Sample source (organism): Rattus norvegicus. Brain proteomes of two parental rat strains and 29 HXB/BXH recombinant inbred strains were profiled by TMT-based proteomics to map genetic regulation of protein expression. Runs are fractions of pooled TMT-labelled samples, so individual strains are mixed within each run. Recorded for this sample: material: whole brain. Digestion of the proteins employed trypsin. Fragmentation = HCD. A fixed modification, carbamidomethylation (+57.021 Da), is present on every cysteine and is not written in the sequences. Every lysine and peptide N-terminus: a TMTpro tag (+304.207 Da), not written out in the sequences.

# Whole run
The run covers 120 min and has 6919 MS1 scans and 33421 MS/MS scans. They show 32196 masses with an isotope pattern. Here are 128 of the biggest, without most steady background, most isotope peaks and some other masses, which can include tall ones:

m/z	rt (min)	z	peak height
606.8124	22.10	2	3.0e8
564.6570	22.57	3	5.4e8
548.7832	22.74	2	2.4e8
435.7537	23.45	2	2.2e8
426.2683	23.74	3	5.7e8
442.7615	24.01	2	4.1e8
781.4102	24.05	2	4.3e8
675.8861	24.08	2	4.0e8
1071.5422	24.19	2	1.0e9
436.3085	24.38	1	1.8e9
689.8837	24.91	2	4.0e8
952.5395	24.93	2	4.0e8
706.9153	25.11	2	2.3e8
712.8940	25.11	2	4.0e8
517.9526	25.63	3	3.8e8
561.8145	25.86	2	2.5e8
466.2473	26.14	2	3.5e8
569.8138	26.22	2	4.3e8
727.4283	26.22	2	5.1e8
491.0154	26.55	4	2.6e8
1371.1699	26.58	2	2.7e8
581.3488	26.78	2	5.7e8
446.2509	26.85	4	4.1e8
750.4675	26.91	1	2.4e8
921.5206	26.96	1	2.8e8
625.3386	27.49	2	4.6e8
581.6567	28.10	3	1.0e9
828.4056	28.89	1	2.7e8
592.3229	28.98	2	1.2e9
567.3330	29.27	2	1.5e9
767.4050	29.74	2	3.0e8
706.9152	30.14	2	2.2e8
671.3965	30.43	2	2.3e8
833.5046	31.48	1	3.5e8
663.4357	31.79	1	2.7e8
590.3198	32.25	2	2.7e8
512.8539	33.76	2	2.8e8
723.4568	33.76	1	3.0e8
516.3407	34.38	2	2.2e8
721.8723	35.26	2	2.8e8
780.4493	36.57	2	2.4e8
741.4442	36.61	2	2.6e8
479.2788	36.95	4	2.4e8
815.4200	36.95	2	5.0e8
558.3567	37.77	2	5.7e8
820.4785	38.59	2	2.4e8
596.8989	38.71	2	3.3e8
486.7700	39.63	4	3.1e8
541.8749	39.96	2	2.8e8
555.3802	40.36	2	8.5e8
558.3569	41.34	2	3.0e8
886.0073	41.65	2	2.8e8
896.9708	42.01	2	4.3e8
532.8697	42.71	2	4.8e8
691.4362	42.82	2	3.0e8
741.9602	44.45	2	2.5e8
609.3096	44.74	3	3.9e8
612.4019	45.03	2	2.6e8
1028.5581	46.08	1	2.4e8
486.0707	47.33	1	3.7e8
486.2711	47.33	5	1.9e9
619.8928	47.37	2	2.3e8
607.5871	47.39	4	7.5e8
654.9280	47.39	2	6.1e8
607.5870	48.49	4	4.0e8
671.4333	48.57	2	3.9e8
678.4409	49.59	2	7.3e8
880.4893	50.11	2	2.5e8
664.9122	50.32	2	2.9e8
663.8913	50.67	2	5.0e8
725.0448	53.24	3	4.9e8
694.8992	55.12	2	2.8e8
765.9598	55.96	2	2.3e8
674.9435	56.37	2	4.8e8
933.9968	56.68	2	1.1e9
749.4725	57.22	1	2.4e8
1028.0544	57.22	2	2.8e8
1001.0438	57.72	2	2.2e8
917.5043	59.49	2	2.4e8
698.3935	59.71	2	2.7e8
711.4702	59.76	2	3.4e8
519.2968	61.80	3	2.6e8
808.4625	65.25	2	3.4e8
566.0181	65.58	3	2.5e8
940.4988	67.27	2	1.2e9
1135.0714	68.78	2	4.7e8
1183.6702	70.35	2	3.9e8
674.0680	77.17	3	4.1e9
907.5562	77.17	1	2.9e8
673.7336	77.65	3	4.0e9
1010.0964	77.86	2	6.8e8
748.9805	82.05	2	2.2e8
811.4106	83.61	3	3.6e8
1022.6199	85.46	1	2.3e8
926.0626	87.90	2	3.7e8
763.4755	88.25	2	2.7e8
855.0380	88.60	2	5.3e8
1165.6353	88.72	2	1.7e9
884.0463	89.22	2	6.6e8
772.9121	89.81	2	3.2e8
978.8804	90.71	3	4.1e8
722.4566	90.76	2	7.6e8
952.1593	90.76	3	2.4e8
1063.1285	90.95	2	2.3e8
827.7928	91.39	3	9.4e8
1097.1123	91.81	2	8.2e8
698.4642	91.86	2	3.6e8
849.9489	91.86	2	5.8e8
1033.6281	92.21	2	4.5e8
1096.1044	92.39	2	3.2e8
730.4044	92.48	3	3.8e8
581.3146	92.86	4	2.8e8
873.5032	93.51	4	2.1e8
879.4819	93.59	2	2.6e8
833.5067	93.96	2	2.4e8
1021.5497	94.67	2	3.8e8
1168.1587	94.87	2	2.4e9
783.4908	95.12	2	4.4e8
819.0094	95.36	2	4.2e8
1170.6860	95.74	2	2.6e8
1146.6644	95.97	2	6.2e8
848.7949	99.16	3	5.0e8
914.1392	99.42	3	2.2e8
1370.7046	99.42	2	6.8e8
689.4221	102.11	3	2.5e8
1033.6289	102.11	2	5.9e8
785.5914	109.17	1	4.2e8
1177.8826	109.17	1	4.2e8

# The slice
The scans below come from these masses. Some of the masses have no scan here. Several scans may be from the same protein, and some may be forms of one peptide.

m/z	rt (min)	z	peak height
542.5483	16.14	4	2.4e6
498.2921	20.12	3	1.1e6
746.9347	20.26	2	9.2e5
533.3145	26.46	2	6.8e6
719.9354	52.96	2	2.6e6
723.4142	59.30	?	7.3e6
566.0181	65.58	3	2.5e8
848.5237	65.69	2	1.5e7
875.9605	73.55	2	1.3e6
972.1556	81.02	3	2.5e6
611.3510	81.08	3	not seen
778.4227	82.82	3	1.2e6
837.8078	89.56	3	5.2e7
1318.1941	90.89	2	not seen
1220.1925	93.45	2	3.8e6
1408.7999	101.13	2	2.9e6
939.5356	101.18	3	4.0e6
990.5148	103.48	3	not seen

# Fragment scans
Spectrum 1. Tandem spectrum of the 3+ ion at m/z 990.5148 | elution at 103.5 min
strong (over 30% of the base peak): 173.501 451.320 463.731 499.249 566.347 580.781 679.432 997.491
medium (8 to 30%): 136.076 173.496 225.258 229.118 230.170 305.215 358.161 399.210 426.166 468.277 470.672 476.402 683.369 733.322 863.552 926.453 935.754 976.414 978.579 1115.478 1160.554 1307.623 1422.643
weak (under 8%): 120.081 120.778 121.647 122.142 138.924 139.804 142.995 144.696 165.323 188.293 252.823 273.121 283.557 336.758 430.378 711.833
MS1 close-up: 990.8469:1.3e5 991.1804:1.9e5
First choice: YTNNEAYFDVVEEIDAIIDK
Conf.: 99%
Source protein: AP-3 complex subunit mu-1 (Ap3m1, P53676) (or a close relative)
Peak labels: 120.08 [Imm-F]; 136.08 [Imm-Y]; 305.22 [cleaved tag]; 358.16 [int VEE]; 426.17 [int YFD]; 451.32 [y(1)]; 468.28 [b(1)]; 566.35 [y(2)]; 679.43 [y(3)]; 683.37 [b(3)]; 863.55 [y(5)]; 926.45 [b(5)]; 978.58 [y(6)]; 997.49 [b(6)]; 1160.55 [b(7)]; 1307.62 [b(8)]; 1422.64 [b(9)]

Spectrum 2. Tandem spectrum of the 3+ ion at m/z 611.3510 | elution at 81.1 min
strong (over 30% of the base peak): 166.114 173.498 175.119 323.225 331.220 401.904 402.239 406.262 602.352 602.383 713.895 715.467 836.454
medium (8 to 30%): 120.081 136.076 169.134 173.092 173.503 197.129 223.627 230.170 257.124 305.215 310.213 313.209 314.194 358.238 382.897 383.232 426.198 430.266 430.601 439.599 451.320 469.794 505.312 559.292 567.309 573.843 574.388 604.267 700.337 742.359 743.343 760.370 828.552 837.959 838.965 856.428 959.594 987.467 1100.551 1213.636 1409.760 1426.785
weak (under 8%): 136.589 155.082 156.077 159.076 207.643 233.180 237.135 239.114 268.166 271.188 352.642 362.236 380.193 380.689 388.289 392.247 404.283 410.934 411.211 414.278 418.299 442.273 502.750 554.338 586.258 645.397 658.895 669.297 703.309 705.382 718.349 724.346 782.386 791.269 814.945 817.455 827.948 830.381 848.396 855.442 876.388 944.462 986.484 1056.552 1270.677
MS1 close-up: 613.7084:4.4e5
First choice: TPVLLMLGQEDRR
Conf.: 99%
Source protein: Acylamino-acid-releasing enzyme (Apeh, P13676)
Peak labels: 166.11 [y(2)^2]; 169.13 [int PV-CO]; 175.12 [y(1)]; 197.13 [int PV]; 223.63 [y(3)^2]; 305.22 [cleaved tag]; 310.21 [int PVL]; 313.21 [y(2)-H2O]; 314.19 [y(2)-NH3]; 331.22 [y(2)]; 380.69 [y(6)^2]; 406.26 [b(1)]; 502.75 [y(8)^2]; 554.34 [int PVLLM]; 559.29 [y(9)^2]; 574.39 [a(3)]; 602.38 [b(3)]; 705.38 [y(12)-NH3^2]; 713.90 [y(12)^2]; 715.47 [b(4)]; 742.36 [y(6)-H2O]; 743.34 [y(6)-NH3]; 760.37 [y(6)]; 828.55 [b(5)]; 855.44 [y(7)-H2O]; 856.43 [y(7)-NH3]; 959.59 [b(6)]; 986.48 [y(8)-H2O]; 987.47 [y(8)-NH3]; 1100.55 [y(9)-NH3]; 1213.64 [y(10)-NH3]; 1409.76 [y(12)-NH3]; 1426.79 [y(12)]

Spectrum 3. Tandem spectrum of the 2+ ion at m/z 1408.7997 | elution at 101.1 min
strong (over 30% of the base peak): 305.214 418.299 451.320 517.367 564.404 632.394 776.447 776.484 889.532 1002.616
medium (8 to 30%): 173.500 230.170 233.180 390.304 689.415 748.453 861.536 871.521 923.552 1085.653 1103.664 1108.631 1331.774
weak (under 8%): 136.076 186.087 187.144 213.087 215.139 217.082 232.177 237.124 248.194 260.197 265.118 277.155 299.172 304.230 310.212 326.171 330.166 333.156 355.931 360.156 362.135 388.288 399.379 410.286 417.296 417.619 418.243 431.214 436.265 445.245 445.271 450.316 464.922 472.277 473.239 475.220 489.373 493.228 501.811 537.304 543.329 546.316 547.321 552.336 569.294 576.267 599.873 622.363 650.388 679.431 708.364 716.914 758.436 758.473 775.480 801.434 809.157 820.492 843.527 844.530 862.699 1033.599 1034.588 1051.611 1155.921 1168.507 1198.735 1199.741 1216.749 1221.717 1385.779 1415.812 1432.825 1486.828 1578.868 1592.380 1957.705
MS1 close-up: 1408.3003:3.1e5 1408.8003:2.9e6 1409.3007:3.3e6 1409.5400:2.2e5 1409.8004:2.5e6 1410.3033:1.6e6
First choice: LVDGSLLTLDTYLGQFPDIK
Conf.: 99%
Source protein: Amphiphysin (Amph, O08838)
Peak labels: 136.08 [Imm-Y]; 186.09 [int GQ]; 187.14 [int LT-CO]; 213.09 [int PD]; 215.14 [int LT]; 217.08 [int DT]; 237.12 [int TY-CO]; 265.12 [int TY]; 277.16 [int YL]; 299.17 [int LGQ]; 305.21 [cleaved tag]; 326.17 [int PDI]; 330.17 [int TLD]; 333.16 [int GQF]; 360.16 [int FPD]; 390.30 [a(1)]; 418.30 [b(1)]; 431.21 [int TLDT]; 451.32 [y(1)]; 473.24 [int FPDI]; 489.37 [a(2)]; 493.23 [int LDTY]; 517.37 [b(2)]; 564.40 [y(2)]; 632.39 [b(3)]; 679.43 [y(3)]; 689.42 [b(4)]; 748.45 [a(5)]; 758.44 [b(5)-H2O]; 758.47 [y(4)-H2O]; 776.45 [b(5)]; 776.48 [y(4)]; 861.54 [a(6)]; 871.52 [b(6)-H2O]; 889.53 [b(6)]; 923.55 [y(5)]; 1002.62 [b(7)]; 1033.60 [y(6)-H2O]; 1034.59 [y(6)-NH3]; 1051.61 [y(6)]; 1085.65 [b(8)-H2O]; 1103.66 [b(8)]; 1108.63 [y(7)]; 1198.74 [b(9)-H2O]; 1199.74 [b(9)-H2O iso1]; 1216.75 [b(9)]; 1221.72 [y(8)]; 1331.77 [b(10)]; 1432.83 [b(11)]

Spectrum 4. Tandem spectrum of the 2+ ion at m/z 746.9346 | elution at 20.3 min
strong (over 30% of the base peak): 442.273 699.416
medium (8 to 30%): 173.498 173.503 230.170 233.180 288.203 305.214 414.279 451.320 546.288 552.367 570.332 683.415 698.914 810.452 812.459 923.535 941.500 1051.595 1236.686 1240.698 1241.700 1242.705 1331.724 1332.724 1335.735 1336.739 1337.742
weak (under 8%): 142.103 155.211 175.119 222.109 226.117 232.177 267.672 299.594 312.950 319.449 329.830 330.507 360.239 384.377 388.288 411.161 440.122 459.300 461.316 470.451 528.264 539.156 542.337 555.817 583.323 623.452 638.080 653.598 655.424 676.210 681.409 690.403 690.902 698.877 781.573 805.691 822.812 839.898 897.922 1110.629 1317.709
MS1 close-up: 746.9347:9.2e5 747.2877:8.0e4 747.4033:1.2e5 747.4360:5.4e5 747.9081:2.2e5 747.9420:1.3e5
First choice: HQLEETK
Conf.: 99%
Source protein: Oxysterol-binding protein (Osbp, D4A9D8)
Peak labels: 305.21 [cleaved tag]; 414.28 [a(1)]; 442.27 [b(1)]; 451.32 [y(1)]; 542.34 [a(2)]; 552.37 [y(2)]; 570.33 [b(2)]; 655.42 [a(3)]; 681.41 [y(3)]; 683.42 [b(3)]; 810.45 [y(4)]; 812.46 [b(4)]; 923.54 [y(5)]; 941.50 [b(5)]; 1051.60 [y(6)]

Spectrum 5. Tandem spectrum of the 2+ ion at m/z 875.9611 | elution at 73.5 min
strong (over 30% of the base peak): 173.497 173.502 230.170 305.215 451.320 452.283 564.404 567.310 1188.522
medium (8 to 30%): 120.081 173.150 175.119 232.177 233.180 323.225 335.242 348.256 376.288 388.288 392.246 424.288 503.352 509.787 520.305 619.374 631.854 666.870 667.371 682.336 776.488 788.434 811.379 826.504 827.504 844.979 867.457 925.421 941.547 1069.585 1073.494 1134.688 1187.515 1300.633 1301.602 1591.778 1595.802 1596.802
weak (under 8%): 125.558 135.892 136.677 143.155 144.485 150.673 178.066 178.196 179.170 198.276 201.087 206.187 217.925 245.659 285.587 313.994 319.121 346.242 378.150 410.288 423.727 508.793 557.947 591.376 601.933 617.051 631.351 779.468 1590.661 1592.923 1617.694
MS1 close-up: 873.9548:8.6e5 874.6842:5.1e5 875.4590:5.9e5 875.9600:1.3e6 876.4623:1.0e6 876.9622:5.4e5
First choice: FDDENFDLK
Conf.: 99%
Source protein: E3 SUMO-protein ligase RanBP2 (Ranbp2, A0A8I5YC36)
Peak labels: 120.08 [Imm-F]; 305.22 [cleaved tag]; 424.29 [a(1)]; 451.32 [y(1)]; 452.28 [b(1)]; 564.40 [y(2)]; 567.31 [b(2)]; 682.34 [b(3)]; 811.38 [b(4)]; 826.50 [y(4)]; 827.50 [y(4) iso1]; 925.42 [b(5)]; 1069.59 [y(6)]; 1187.52 [b(7)]

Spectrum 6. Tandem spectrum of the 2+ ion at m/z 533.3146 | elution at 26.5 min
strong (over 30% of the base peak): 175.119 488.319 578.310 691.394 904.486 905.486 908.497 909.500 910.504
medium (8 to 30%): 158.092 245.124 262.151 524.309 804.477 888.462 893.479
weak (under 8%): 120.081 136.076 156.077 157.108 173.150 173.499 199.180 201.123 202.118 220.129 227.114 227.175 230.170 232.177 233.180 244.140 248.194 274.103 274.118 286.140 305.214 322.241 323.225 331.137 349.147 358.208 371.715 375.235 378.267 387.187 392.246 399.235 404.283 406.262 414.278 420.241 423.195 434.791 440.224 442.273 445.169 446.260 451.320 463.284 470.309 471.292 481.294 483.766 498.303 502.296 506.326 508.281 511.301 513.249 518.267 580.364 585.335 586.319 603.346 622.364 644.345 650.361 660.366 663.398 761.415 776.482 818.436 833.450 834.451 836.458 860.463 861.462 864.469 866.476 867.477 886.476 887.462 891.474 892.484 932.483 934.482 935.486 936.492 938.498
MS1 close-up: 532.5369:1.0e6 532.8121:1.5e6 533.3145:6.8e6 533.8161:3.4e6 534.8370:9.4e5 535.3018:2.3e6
First choice: TGDLISR
Conf.: 99%
Source protein: ABC-type oligopeptide transporter ABCB9 (Abcb9, Q9QYJ4)
Peak labels: 157.11 [y(1)-H2O]; 158.09 [y(1)-NH3]; 175.12 [y(1)]; 199.18 [int LI-CO]; 201.12 [int IS]; 227.18 [int LI]; 244.14 [y(2)-H2O]; 245.12 [y(2)-NH3]; 262.15 [y(2)]; 286.14 [int GDL]; 305.21 [cleaved tag]; 358.21 [y(3)-NH3]; 375.24 [y(3)]; 378.27 [a(1)]; 406.26 [b(1)]; 463.28 [b(2)]; 470.31 [y(4)-H2O]; 471.29 [y(4)-NH3]; 488.32 [y(4)]; 524.31 [precursor-H2O^2]; 578.31 [b(3)]; 585.34 [y(5)-H2O]; 586.32 [y(5)-NH3]; 603.35 [y(5)]; 660.37 [y(6)]; 663.40 [a(4)]; 691.39 [b(4)]; 776.48 [a(5)]; 804.48 [b(5)]

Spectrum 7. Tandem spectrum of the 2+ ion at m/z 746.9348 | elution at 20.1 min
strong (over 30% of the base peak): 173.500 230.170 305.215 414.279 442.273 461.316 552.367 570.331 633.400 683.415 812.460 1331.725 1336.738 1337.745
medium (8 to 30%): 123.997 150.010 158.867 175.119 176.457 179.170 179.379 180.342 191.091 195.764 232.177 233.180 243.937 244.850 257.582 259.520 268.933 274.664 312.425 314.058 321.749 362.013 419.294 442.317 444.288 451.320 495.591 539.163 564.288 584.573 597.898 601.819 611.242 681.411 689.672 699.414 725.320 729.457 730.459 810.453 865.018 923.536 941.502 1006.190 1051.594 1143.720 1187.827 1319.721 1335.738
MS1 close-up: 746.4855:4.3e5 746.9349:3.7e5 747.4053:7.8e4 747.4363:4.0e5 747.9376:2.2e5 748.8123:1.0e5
Same precursor as scan 4 and at about the same time. Recurring here: scan 4's b(4), b(5), y(1), y(2), y(3), y(4), y(5) and y(6).
First choice: HQLEETK
Conf.: 99%
Source protein: Oxysterol-binding protein (Osbp, D4A9D8)
Peak labels: 305.22 [cleaved tag]; 414.28 [a(1)]; 442.27 [b(1)]; 451.32 [y(1)]; 552.37 [y(2)]; 570.33 [b(2)]; 681.41 [y(3)]; 683.42 [b(3)]; 810.45 [y(4)]; 812.46 [b(4)]; 923.54 [y(5)]; 941.50 [b(5)]; 1051.59 [y(6)]

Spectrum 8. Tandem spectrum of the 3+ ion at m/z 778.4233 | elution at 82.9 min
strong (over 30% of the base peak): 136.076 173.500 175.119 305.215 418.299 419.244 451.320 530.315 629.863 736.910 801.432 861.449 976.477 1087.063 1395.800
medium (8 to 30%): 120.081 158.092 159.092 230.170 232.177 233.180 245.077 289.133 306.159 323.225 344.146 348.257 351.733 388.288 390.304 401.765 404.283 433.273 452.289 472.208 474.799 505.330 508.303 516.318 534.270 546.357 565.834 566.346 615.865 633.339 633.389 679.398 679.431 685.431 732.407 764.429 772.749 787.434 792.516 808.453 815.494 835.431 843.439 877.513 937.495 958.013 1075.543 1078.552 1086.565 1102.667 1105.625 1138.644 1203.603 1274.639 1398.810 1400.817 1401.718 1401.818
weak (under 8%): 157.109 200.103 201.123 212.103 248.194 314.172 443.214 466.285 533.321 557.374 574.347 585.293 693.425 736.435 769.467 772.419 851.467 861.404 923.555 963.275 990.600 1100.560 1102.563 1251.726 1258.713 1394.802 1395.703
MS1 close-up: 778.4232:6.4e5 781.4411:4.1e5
First choice: RLQQTQAQVDEVVDIMR
Conf.: 98%
Source protein: Vesicle-associated membrane protein 2 (Vamp2, P63045)
Peak labels: 157.11 [y(1)-H2O]; 158.09 [y(1)-NH3]; 175.12 [y(1)]; 289.13 [y(2)-NH3]; 305.22 [cleaved tag]; 306.16 [y(2)]; 314.17 [int VVD]; 344.15 [int VDE]; 351.73 [b(3)^2]; 419.24 [y(3)]; 443.21 [int VDEV]; 466.29 [b(5)^2]; 530.32 [b(6)^2]; 534.27 [y(4)]; 557.37 [b(2)-NH3]; 565.83 [b(7)^2]; 629.86 [b(8)^2]; 633.34 [y(5)]; 679.40 [b(9)^2]; 685.43 [b(3)-NH3]; 732.41 [y(6)]; 736.91 [b(10)^2]; 772.42 [precursor-H2O^3]; 772.75 [precursor-NH3^3]; 801.43 [b(11)^2]; 843.44 [y(7)-H2O]; 861.45 [y(7)]; 958.01 [b(14)^2]; 976.48 [y(8)]; 1075.54 [y(9)]; 1203.60 [y(10)]; 1258.71 [b(8)]; 1274.64 [y(11)]

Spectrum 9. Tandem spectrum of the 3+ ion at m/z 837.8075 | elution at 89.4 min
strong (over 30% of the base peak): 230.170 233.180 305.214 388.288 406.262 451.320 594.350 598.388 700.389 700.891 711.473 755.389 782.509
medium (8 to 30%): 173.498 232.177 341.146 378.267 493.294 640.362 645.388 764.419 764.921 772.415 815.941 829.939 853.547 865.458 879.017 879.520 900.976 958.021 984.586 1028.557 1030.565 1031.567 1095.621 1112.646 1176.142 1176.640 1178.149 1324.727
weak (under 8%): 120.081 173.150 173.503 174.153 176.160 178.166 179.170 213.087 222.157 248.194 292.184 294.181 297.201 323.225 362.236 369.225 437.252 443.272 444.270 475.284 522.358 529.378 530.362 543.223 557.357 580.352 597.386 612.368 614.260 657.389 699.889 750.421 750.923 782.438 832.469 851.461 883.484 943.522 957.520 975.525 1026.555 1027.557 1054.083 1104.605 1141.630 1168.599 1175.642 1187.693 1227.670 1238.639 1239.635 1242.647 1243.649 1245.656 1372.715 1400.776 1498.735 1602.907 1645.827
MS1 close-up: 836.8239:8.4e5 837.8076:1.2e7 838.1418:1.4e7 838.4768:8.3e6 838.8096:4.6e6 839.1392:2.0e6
First choice: TSFDKPDQMAALFK
Conf.: 99%
Source protein: Nck-associated protein 1 (Nckap1, P55161)
Peak labels: 120.08 [Imm-F]; 213.09 [int PD]; 305.21 [cleaved tag]; 341.15 [int PDQ]; 378.27 [a(1)]; 406.26 [b(1)]; 451.32 [y(1)]; 475.28 [b(2)-H2O]; 493.29 [b(2)]; 530.36 [int KP]; 543.22 [int PDQMA]; 594.35 [b(5)^2]; 598.39 [y(2)]; 612.37 [a(3)]; 614.26 [int PDQMAA]; 640.36 [b(3)]; 645.39 [int DKP]; 700.39 [b(7)^2]; 700.89 [b(7)^2 iso1]; 711.47 [y(3)]; 755.39 [b(4)]; 764.42 [b(8)^2]; 764.92 [b(8)^2 iso1]; 782.44 [int SFDK]; 782.51 [y(4)]; 829.94 [b(9)^2]; 853.55 [y(5)]; 865.46 [b(10)^2]; 879.02 [y(10)^2]; 879.52 [y(10)^2 iso1]; 900.98 [b(11)^2]; 957.52 [b(12)^2]; 958.02 [b(12)^2 iso1]; 984.59 [y(6)]; 1095.62 [y(7)-NH3]; 1112.65 [y(7)]; 1187.69 [b(5)]; 1227.67 [y(8)]; 1324.73 [y(9)]

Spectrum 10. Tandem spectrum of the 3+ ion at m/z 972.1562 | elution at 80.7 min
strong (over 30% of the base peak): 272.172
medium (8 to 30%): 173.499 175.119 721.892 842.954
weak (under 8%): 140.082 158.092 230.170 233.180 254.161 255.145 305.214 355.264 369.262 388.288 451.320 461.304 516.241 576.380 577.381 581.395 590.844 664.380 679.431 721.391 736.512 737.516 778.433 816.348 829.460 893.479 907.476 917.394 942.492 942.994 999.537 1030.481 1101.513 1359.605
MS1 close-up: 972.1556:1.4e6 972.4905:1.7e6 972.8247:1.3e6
First choice: KPSSGDFDLEEALTGGADEDPR
Conf.: 99%
Source protein: Cd99 protein (Cd99, B4F7A5)
Peak labels: 158.09 [y(1)-NH3]; 175.12 [y(1)]; 254.16 [y(2)-H2O]; 255.15 [y(2)-NH3]; 272.17 [y(2)]; 305.21 [cleaved tag]; 369.26 [b(1)^2]; 461.30 [b(3)^2]; 516.24 [y(4)]; 590.84 [b(6)^2]; 664.38 [b(7)^2]; 721.89 [b(8)^2]; 737.52 [b(1)]; 778.43 [b(9)^2]; 816.35 [y(8)]; 842.95 [b(10)^2]; 907.48 [b(11)^2]; 917.39 [y(9)]; 942.99 [b(12)^2]; 999.54 [b(13)^2]; 1030.48 [y(10)]; 1101.51 [y(11)]; 1359.61 [y(13)]

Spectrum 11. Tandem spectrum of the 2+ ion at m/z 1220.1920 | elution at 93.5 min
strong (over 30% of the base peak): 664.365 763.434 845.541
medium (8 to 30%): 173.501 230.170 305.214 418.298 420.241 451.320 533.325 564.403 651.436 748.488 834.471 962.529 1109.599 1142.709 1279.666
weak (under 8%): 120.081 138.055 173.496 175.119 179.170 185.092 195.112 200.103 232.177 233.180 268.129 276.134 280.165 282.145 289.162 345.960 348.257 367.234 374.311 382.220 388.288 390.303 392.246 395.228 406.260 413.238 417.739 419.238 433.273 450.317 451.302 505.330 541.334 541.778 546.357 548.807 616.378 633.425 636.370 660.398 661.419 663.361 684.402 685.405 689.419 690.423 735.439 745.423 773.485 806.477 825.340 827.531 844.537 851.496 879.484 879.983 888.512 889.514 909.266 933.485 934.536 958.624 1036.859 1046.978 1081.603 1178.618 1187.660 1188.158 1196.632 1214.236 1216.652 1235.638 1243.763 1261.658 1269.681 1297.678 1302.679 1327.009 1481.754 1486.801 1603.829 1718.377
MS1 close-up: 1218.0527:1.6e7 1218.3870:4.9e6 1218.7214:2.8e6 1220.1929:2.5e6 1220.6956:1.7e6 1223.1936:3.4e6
First choice: DLMVAQFSTPSLPPSLK
Conf.: 99%
Source protein: Acylamino-acid-releasing enzyme (Apeh, P13676)
Peak labels: 120.08 [Imm-F]; 185.09 [int PS]; 195.11 [int PP]; 200.10 [int AQ]; 276.13 [int QF]; 282.15 [int PPS]; 305.21 [cleaved tag]; 392.25 [a(1)]; 395.23 [int PSLP]; 420.24 [b(1)]; 451.32 [y(1)]; 505.33 [a(2)]; 533.33 [b(2)]; 564.40 [y(2)]; 633.43 [y(3)-H2O]; 636.37 [a(3)]; 651.44 [y(3)]; 664.37 [b(3)]; 735.44 [a(4)]; 745.42 [b(4)-H2O]; 748.49 [y(4)]; 763.43 [b(4)]; 806.48 [a(5)]; 827.53 [y(5)-H2O]; 834.47 [b(5)]; 845.54 [y(5)]; 888.51 [y(14)^2]; 934.54 [a(6)]; 958.62 [y(6)]; 962.53 [b(6)]; 1081.60 [a(7)]; 1109.60 [b(7)]; 1142.71 [y(8)]; 1178.62 [b(8)-H2O]; 1196.63 [b(8)]; 1243.76 [y(9)]; 1269.68 [a(9)]; 1279.67 [b(9)-H2O]; 1297.68 [b(9)]; 1481.75 [b(11)]

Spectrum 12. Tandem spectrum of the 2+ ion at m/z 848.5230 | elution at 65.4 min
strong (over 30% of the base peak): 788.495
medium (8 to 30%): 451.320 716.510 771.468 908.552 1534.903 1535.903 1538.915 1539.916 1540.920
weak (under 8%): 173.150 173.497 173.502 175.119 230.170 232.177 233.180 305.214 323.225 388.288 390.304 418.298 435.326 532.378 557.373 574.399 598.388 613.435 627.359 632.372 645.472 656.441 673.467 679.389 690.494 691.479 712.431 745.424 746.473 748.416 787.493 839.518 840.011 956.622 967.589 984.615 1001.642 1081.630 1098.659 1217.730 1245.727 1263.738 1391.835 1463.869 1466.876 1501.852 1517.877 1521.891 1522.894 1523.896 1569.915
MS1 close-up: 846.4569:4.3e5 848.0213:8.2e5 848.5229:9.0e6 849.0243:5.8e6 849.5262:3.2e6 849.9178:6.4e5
First choice: LRVDPVNFK
Conf.: 99%
Source protein: Hemoglobin subunit alpha-1/2 (Hba1, P01946) (or a close relative)
Peak labels: 305.21 [cleaved tag]; 390.30 [a(1)]; 418.30 [b(1)]; 451.32 [y(1)]; 557.37 [b(2)-NH3]; 574.40 [b(2)]; 598.39 [y(2)]; 645.47 [a(3)]; 656.44 [b(3)-NH3]; 673.47 [b(3)]; 712.43 [y(3)]; 771.47 [b(4)-NH3]; 788.50 [b(4)]; 839.52 [precursor-H2O^2]; 840.01 [precursor-NH3^2]; 908.55 [y(5)]; 956.62 [a(6)]; 967.59 [b(6)-NH3]; 984.62 [b(6)]; 1081.63 [b(7)-NH3]; 1098.66 [b(7)]; 1217.73 [a(8)]; 1245.73 [b(8)]

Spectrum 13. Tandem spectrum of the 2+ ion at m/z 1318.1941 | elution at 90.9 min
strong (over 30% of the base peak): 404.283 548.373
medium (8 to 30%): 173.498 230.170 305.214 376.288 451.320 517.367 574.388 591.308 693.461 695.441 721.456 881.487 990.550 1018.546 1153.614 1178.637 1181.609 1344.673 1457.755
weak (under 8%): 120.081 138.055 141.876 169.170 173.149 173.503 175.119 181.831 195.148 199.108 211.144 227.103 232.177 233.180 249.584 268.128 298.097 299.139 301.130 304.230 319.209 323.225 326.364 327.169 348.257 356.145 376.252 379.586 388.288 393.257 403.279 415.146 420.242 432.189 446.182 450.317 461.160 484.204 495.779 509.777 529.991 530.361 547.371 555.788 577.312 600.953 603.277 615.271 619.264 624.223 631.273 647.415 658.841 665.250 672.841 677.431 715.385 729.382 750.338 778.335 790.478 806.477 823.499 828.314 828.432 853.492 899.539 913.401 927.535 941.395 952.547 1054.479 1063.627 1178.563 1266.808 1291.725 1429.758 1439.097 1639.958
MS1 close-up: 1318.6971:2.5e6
First choice: VLGFCHYYLPEEQFPK
Conf.: 99%
Source protein: Sodium/potassium-transporting ATPase subunit alpha-3 (Atp1a3, P06687)
Peak labels: 120.08 [Imm-F]; 199.11 [int PE-CO]; 211.14 [int LP]; 227.10 [int PE]; 298.10 [int CH]; 301.13 [int HY]; 305.21 [cleaved tag]; 356.15 [int PEE]; 376.29 [a(1)]; 404.28 [b(1)]; 451.32 [y(1)]; 461.16 [int CHY]; 484.20 [int PEEQ]; 517.37 [b(2)]; 530.36 [y(2)-H2O]; 548.37 [y(2)]; 574.39 [b(3)]; 624.22 [int CHYY]; 631.27 [int PEEQF]; 672.84 [b(8)^2]; 677.43 [y(3)-H2O]; 693.46 [a(4)]; 695.44 [y(3)]; 721.46 [b(4)]; 729.38 [b(9)^2]; 806.48 [y(4)-NH3]; 823.50 [y(4)]; 853.49 [a(5)]; 881.49 [b(5)]; 952.55 [y(5)]; 990.55 [a(6)]; 1018.55 [b(6)]; 1153.61 [a(7)]; 1178.64 [y(7)]; 1181.61 [b(7)]; 1291.73 [y(8)]; 1344.67 [b(8)]; 1429.76 [a(9)]; 1457.76 [b(9)]

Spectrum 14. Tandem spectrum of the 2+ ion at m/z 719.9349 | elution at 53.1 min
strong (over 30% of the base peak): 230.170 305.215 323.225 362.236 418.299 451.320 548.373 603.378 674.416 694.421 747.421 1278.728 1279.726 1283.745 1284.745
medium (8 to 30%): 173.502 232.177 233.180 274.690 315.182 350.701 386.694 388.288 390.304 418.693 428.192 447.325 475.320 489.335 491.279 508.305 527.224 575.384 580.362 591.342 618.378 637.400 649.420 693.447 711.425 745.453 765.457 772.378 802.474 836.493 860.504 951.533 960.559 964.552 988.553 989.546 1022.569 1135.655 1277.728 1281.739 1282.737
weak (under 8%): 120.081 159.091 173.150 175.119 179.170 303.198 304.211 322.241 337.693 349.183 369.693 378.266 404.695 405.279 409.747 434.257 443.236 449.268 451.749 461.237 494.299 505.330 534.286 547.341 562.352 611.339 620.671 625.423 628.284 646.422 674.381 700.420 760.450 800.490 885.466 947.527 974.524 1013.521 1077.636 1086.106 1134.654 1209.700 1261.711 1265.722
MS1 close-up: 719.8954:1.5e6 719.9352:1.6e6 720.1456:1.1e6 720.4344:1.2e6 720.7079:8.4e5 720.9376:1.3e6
First choice: GLQAAGWK
Conf.: 99%
Source protein: RUS family member 1 (Rusf1, Q499P8)
Peak labels: 159.09 [Imm-W]; 305.22 [cleaved tag]; 362.24 [b(1)]; 447.33 [a(2)]; 451.32 [y(1)]; 475.32 [b(2)]; 575.38 [a(3)]; 603.38 [b(3)]; 637.40 [y(2)]; 646.42 [a(4)]; 674.42 [b(4)]; 694.42 [y(3)]; 711.43 [precursor-NH3^2]; 745.45 [b(5)]; 765.46 [y(4)]; 802.47 [b(6)]; 836.49 [y(5)]; 947.53 [y(6)-NH3]; 960.56 [a(7)]; 964.55 [y(6)]; 988.55 [b(7)]; 1077.64 [y(7)]

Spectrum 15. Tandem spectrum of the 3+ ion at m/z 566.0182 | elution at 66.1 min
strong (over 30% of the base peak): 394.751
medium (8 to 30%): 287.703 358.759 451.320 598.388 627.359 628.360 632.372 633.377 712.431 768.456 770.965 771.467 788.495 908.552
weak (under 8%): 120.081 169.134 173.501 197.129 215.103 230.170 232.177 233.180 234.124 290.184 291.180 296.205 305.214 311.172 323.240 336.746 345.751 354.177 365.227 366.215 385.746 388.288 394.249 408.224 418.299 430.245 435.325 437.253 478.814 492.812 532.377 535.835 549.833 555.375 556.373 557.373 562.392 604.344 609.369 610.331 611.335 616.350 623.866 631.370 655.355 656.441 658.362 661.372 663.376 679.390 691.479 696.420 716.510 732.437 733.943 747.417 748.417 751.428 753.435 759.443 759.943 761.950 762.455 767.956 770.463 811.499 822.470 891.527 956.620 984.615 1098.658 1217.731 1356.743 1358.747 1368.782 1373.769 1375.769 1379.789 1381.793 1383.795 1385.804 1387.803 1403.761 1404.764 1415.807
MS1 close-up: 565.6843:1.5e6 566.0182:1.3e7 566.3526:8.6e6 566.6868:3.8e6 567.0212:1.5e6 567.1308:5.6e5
Same neutral mass as scan 12, in a different charge state. Shared peaks include that scan's b(1), b(4), b(6), b(7), y(1), y(2), y(3) and y(5).
First choice: LRVDPVNFK
Conf.: 99%
Source protein: Hemoglobin subunit alpha-1/2 (Hba1, P01946) (or a close relative)
Peak labels: 120.08 [Imm-F]; 169.13 [int PV-CO]; 197.13 [int PV]; 215.10 [int VD]; 287.70 [b(2)^2]; 305.21 [cleaved tag]; 311.17 [int PVN]; 385.75 [b(4)-H2O^2]; 394.75 [b(4)^2]; 418.30 [b(1)]; 451.32 [y(1)]; 492.81 [b(6)^2]; 549.83 [b(7)^2]; 557.37 [b(2)-NH3]; 598.39 [y(2)]; 631.37 [y(8)-NH3^2]; 656.44 [b(3)-NH3]; 712.43 [y(3)]; 771.47 [b(4)-NH3]; 788.50 [b(4)]; 811.50 [y(4)]; 891.53 [y(5)-NH3]; 908.55 [y(5)]; 956.62 [a(6)]; 984.62 [b(6)]; 1098.66 [b(7)]

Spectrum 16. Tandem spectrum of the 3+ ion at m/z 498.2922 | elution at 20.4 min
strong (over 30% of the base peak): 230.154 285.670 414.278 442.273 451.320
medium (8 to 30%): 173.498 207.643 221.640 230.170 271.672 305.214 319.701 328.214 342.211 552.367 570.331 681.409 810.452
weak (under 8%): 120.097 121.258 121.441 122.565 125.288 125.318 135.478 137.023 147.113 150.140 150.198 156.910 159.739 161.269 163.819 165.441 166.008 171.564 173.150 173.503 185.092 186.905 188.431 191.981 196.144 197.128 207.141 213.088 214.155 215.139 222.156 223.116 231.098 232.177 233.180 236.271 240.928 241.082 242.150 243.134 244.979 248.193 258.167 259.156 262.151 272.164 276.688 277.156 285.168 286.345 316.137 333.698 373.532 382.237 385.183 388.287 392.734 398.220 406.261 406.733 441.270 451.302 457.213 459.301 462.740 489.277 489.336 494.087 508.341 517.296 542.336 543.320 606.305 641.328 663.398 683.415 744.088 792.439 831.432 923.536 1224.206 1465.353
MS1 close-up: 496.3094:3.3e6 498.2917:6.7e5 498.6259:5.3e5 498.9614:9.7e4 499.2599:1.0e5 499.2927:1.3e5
Same neutral mass as scan 4, at another charge and at about the same time. Shared peaks include scan 4's b(1), b(2), b(3), y(1), y(2), y(3), y(4) and y(5).
First choice: HQLEETK
Conf.: 99%
Source protein: Oxysterol-binding protein (Osbp, D4A9D8)
Peak labels: 213.09 [int ET-H2O]; 214.16 [int QL-CO]; 215.14 [int LE-CO]; 221.64 [b(1)^2]; 231.10 [int ET]; 242.15 [int QL]; 243.13 [int LE]; 276.69 [y(2)^2]; 277.16 [b(2)-NH3^2]; 285.67 [b(2)^2]; 305.21 [cleaved tag]; 333.70 [b(3)-NH3^2]; 342.21 [b(3)^2]; 398.22 [b(4)-NH3^2]; 406.73 [b(4)^2]; 414.28 [a(1)]; 442.27 [b(1)]; 451.32 [y(1)]; 462.74 [b(5)-NH3^2]; 517.30 [y(6)-H2O^2]; 542.34 [a(2)]; 552.37 [y(2)]; 570.33 [b(2)]; 663.40 [y(3)-H2O]; 681.41 [y(3)]; 683.42 [b(3)]; 792.44 [y(4)-H2O]; 810.45 [y(4)]; 923.54 [y(5)]

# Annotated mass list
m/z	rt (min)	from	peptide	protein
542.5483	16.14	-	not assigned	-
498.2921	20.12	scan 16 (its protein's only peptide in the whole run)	HQLEETK	Osbp (rests on one peptide)
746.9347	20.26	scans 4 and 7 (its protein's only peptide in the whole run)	HQLEETK	Osbp (rests on one peptide)
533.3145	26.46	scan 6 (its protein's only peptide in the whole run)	TGDLISR	Abcb9 (rests on one peptide)
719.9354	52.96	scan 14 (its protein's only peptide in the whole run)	GLQAAGWK	Rusf1 (rests on one peptide)
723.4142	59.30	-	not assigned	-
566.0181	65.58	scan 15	LRVDPVNFK	Hba1 (or a close relative)
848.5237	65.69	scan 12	LRVDPVNFK	Hba1 (or a close relative)
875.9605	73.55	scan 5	FDDENFDLK	Ranbp2
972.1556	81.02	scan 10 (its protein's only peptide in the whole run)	KPSSGDFDLEEALTGGADEDPR	Cd99 (rests on one peptide)
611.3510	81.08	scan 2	TPVLLMLGQEDRR	Apeh
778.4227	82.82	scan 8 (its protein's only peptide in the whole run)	RLQQTQAQVDEVVDIMR	Vamp2 (rests on one peptide)
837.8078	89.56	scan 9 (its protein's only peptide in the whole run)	TSFDKPDQMAALFK	Nckap1 (rests on one peptide)
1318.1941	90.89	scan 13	VLGFCHYYLPEEQFPK	Atp1a3
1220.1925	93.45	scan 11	DLMVAQFSTPSLPPSLK	Apeh
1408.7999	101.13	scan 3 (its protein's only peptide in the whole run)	LVDGSLLTLDTYLGQFPDIK	Amph (rests on one peptide)
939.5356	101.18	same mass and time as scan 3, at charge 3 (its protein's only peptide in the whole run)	LVDGSLLTLDTYLGQFPDIK	Amph (rests on one peptide)
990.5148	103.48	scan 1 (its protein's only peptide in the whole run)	YTNNEAYFDVVEEIDAIIDK	Ap3m1 (or a close relative) (rests on one peptide)

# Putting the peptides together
- Scans 2 and 11: 2 peptides of Acylamino-acid-releasing enzyme (Apeh, P13676). These scans cover residues 418-434 and 665-677 of its 732 residues.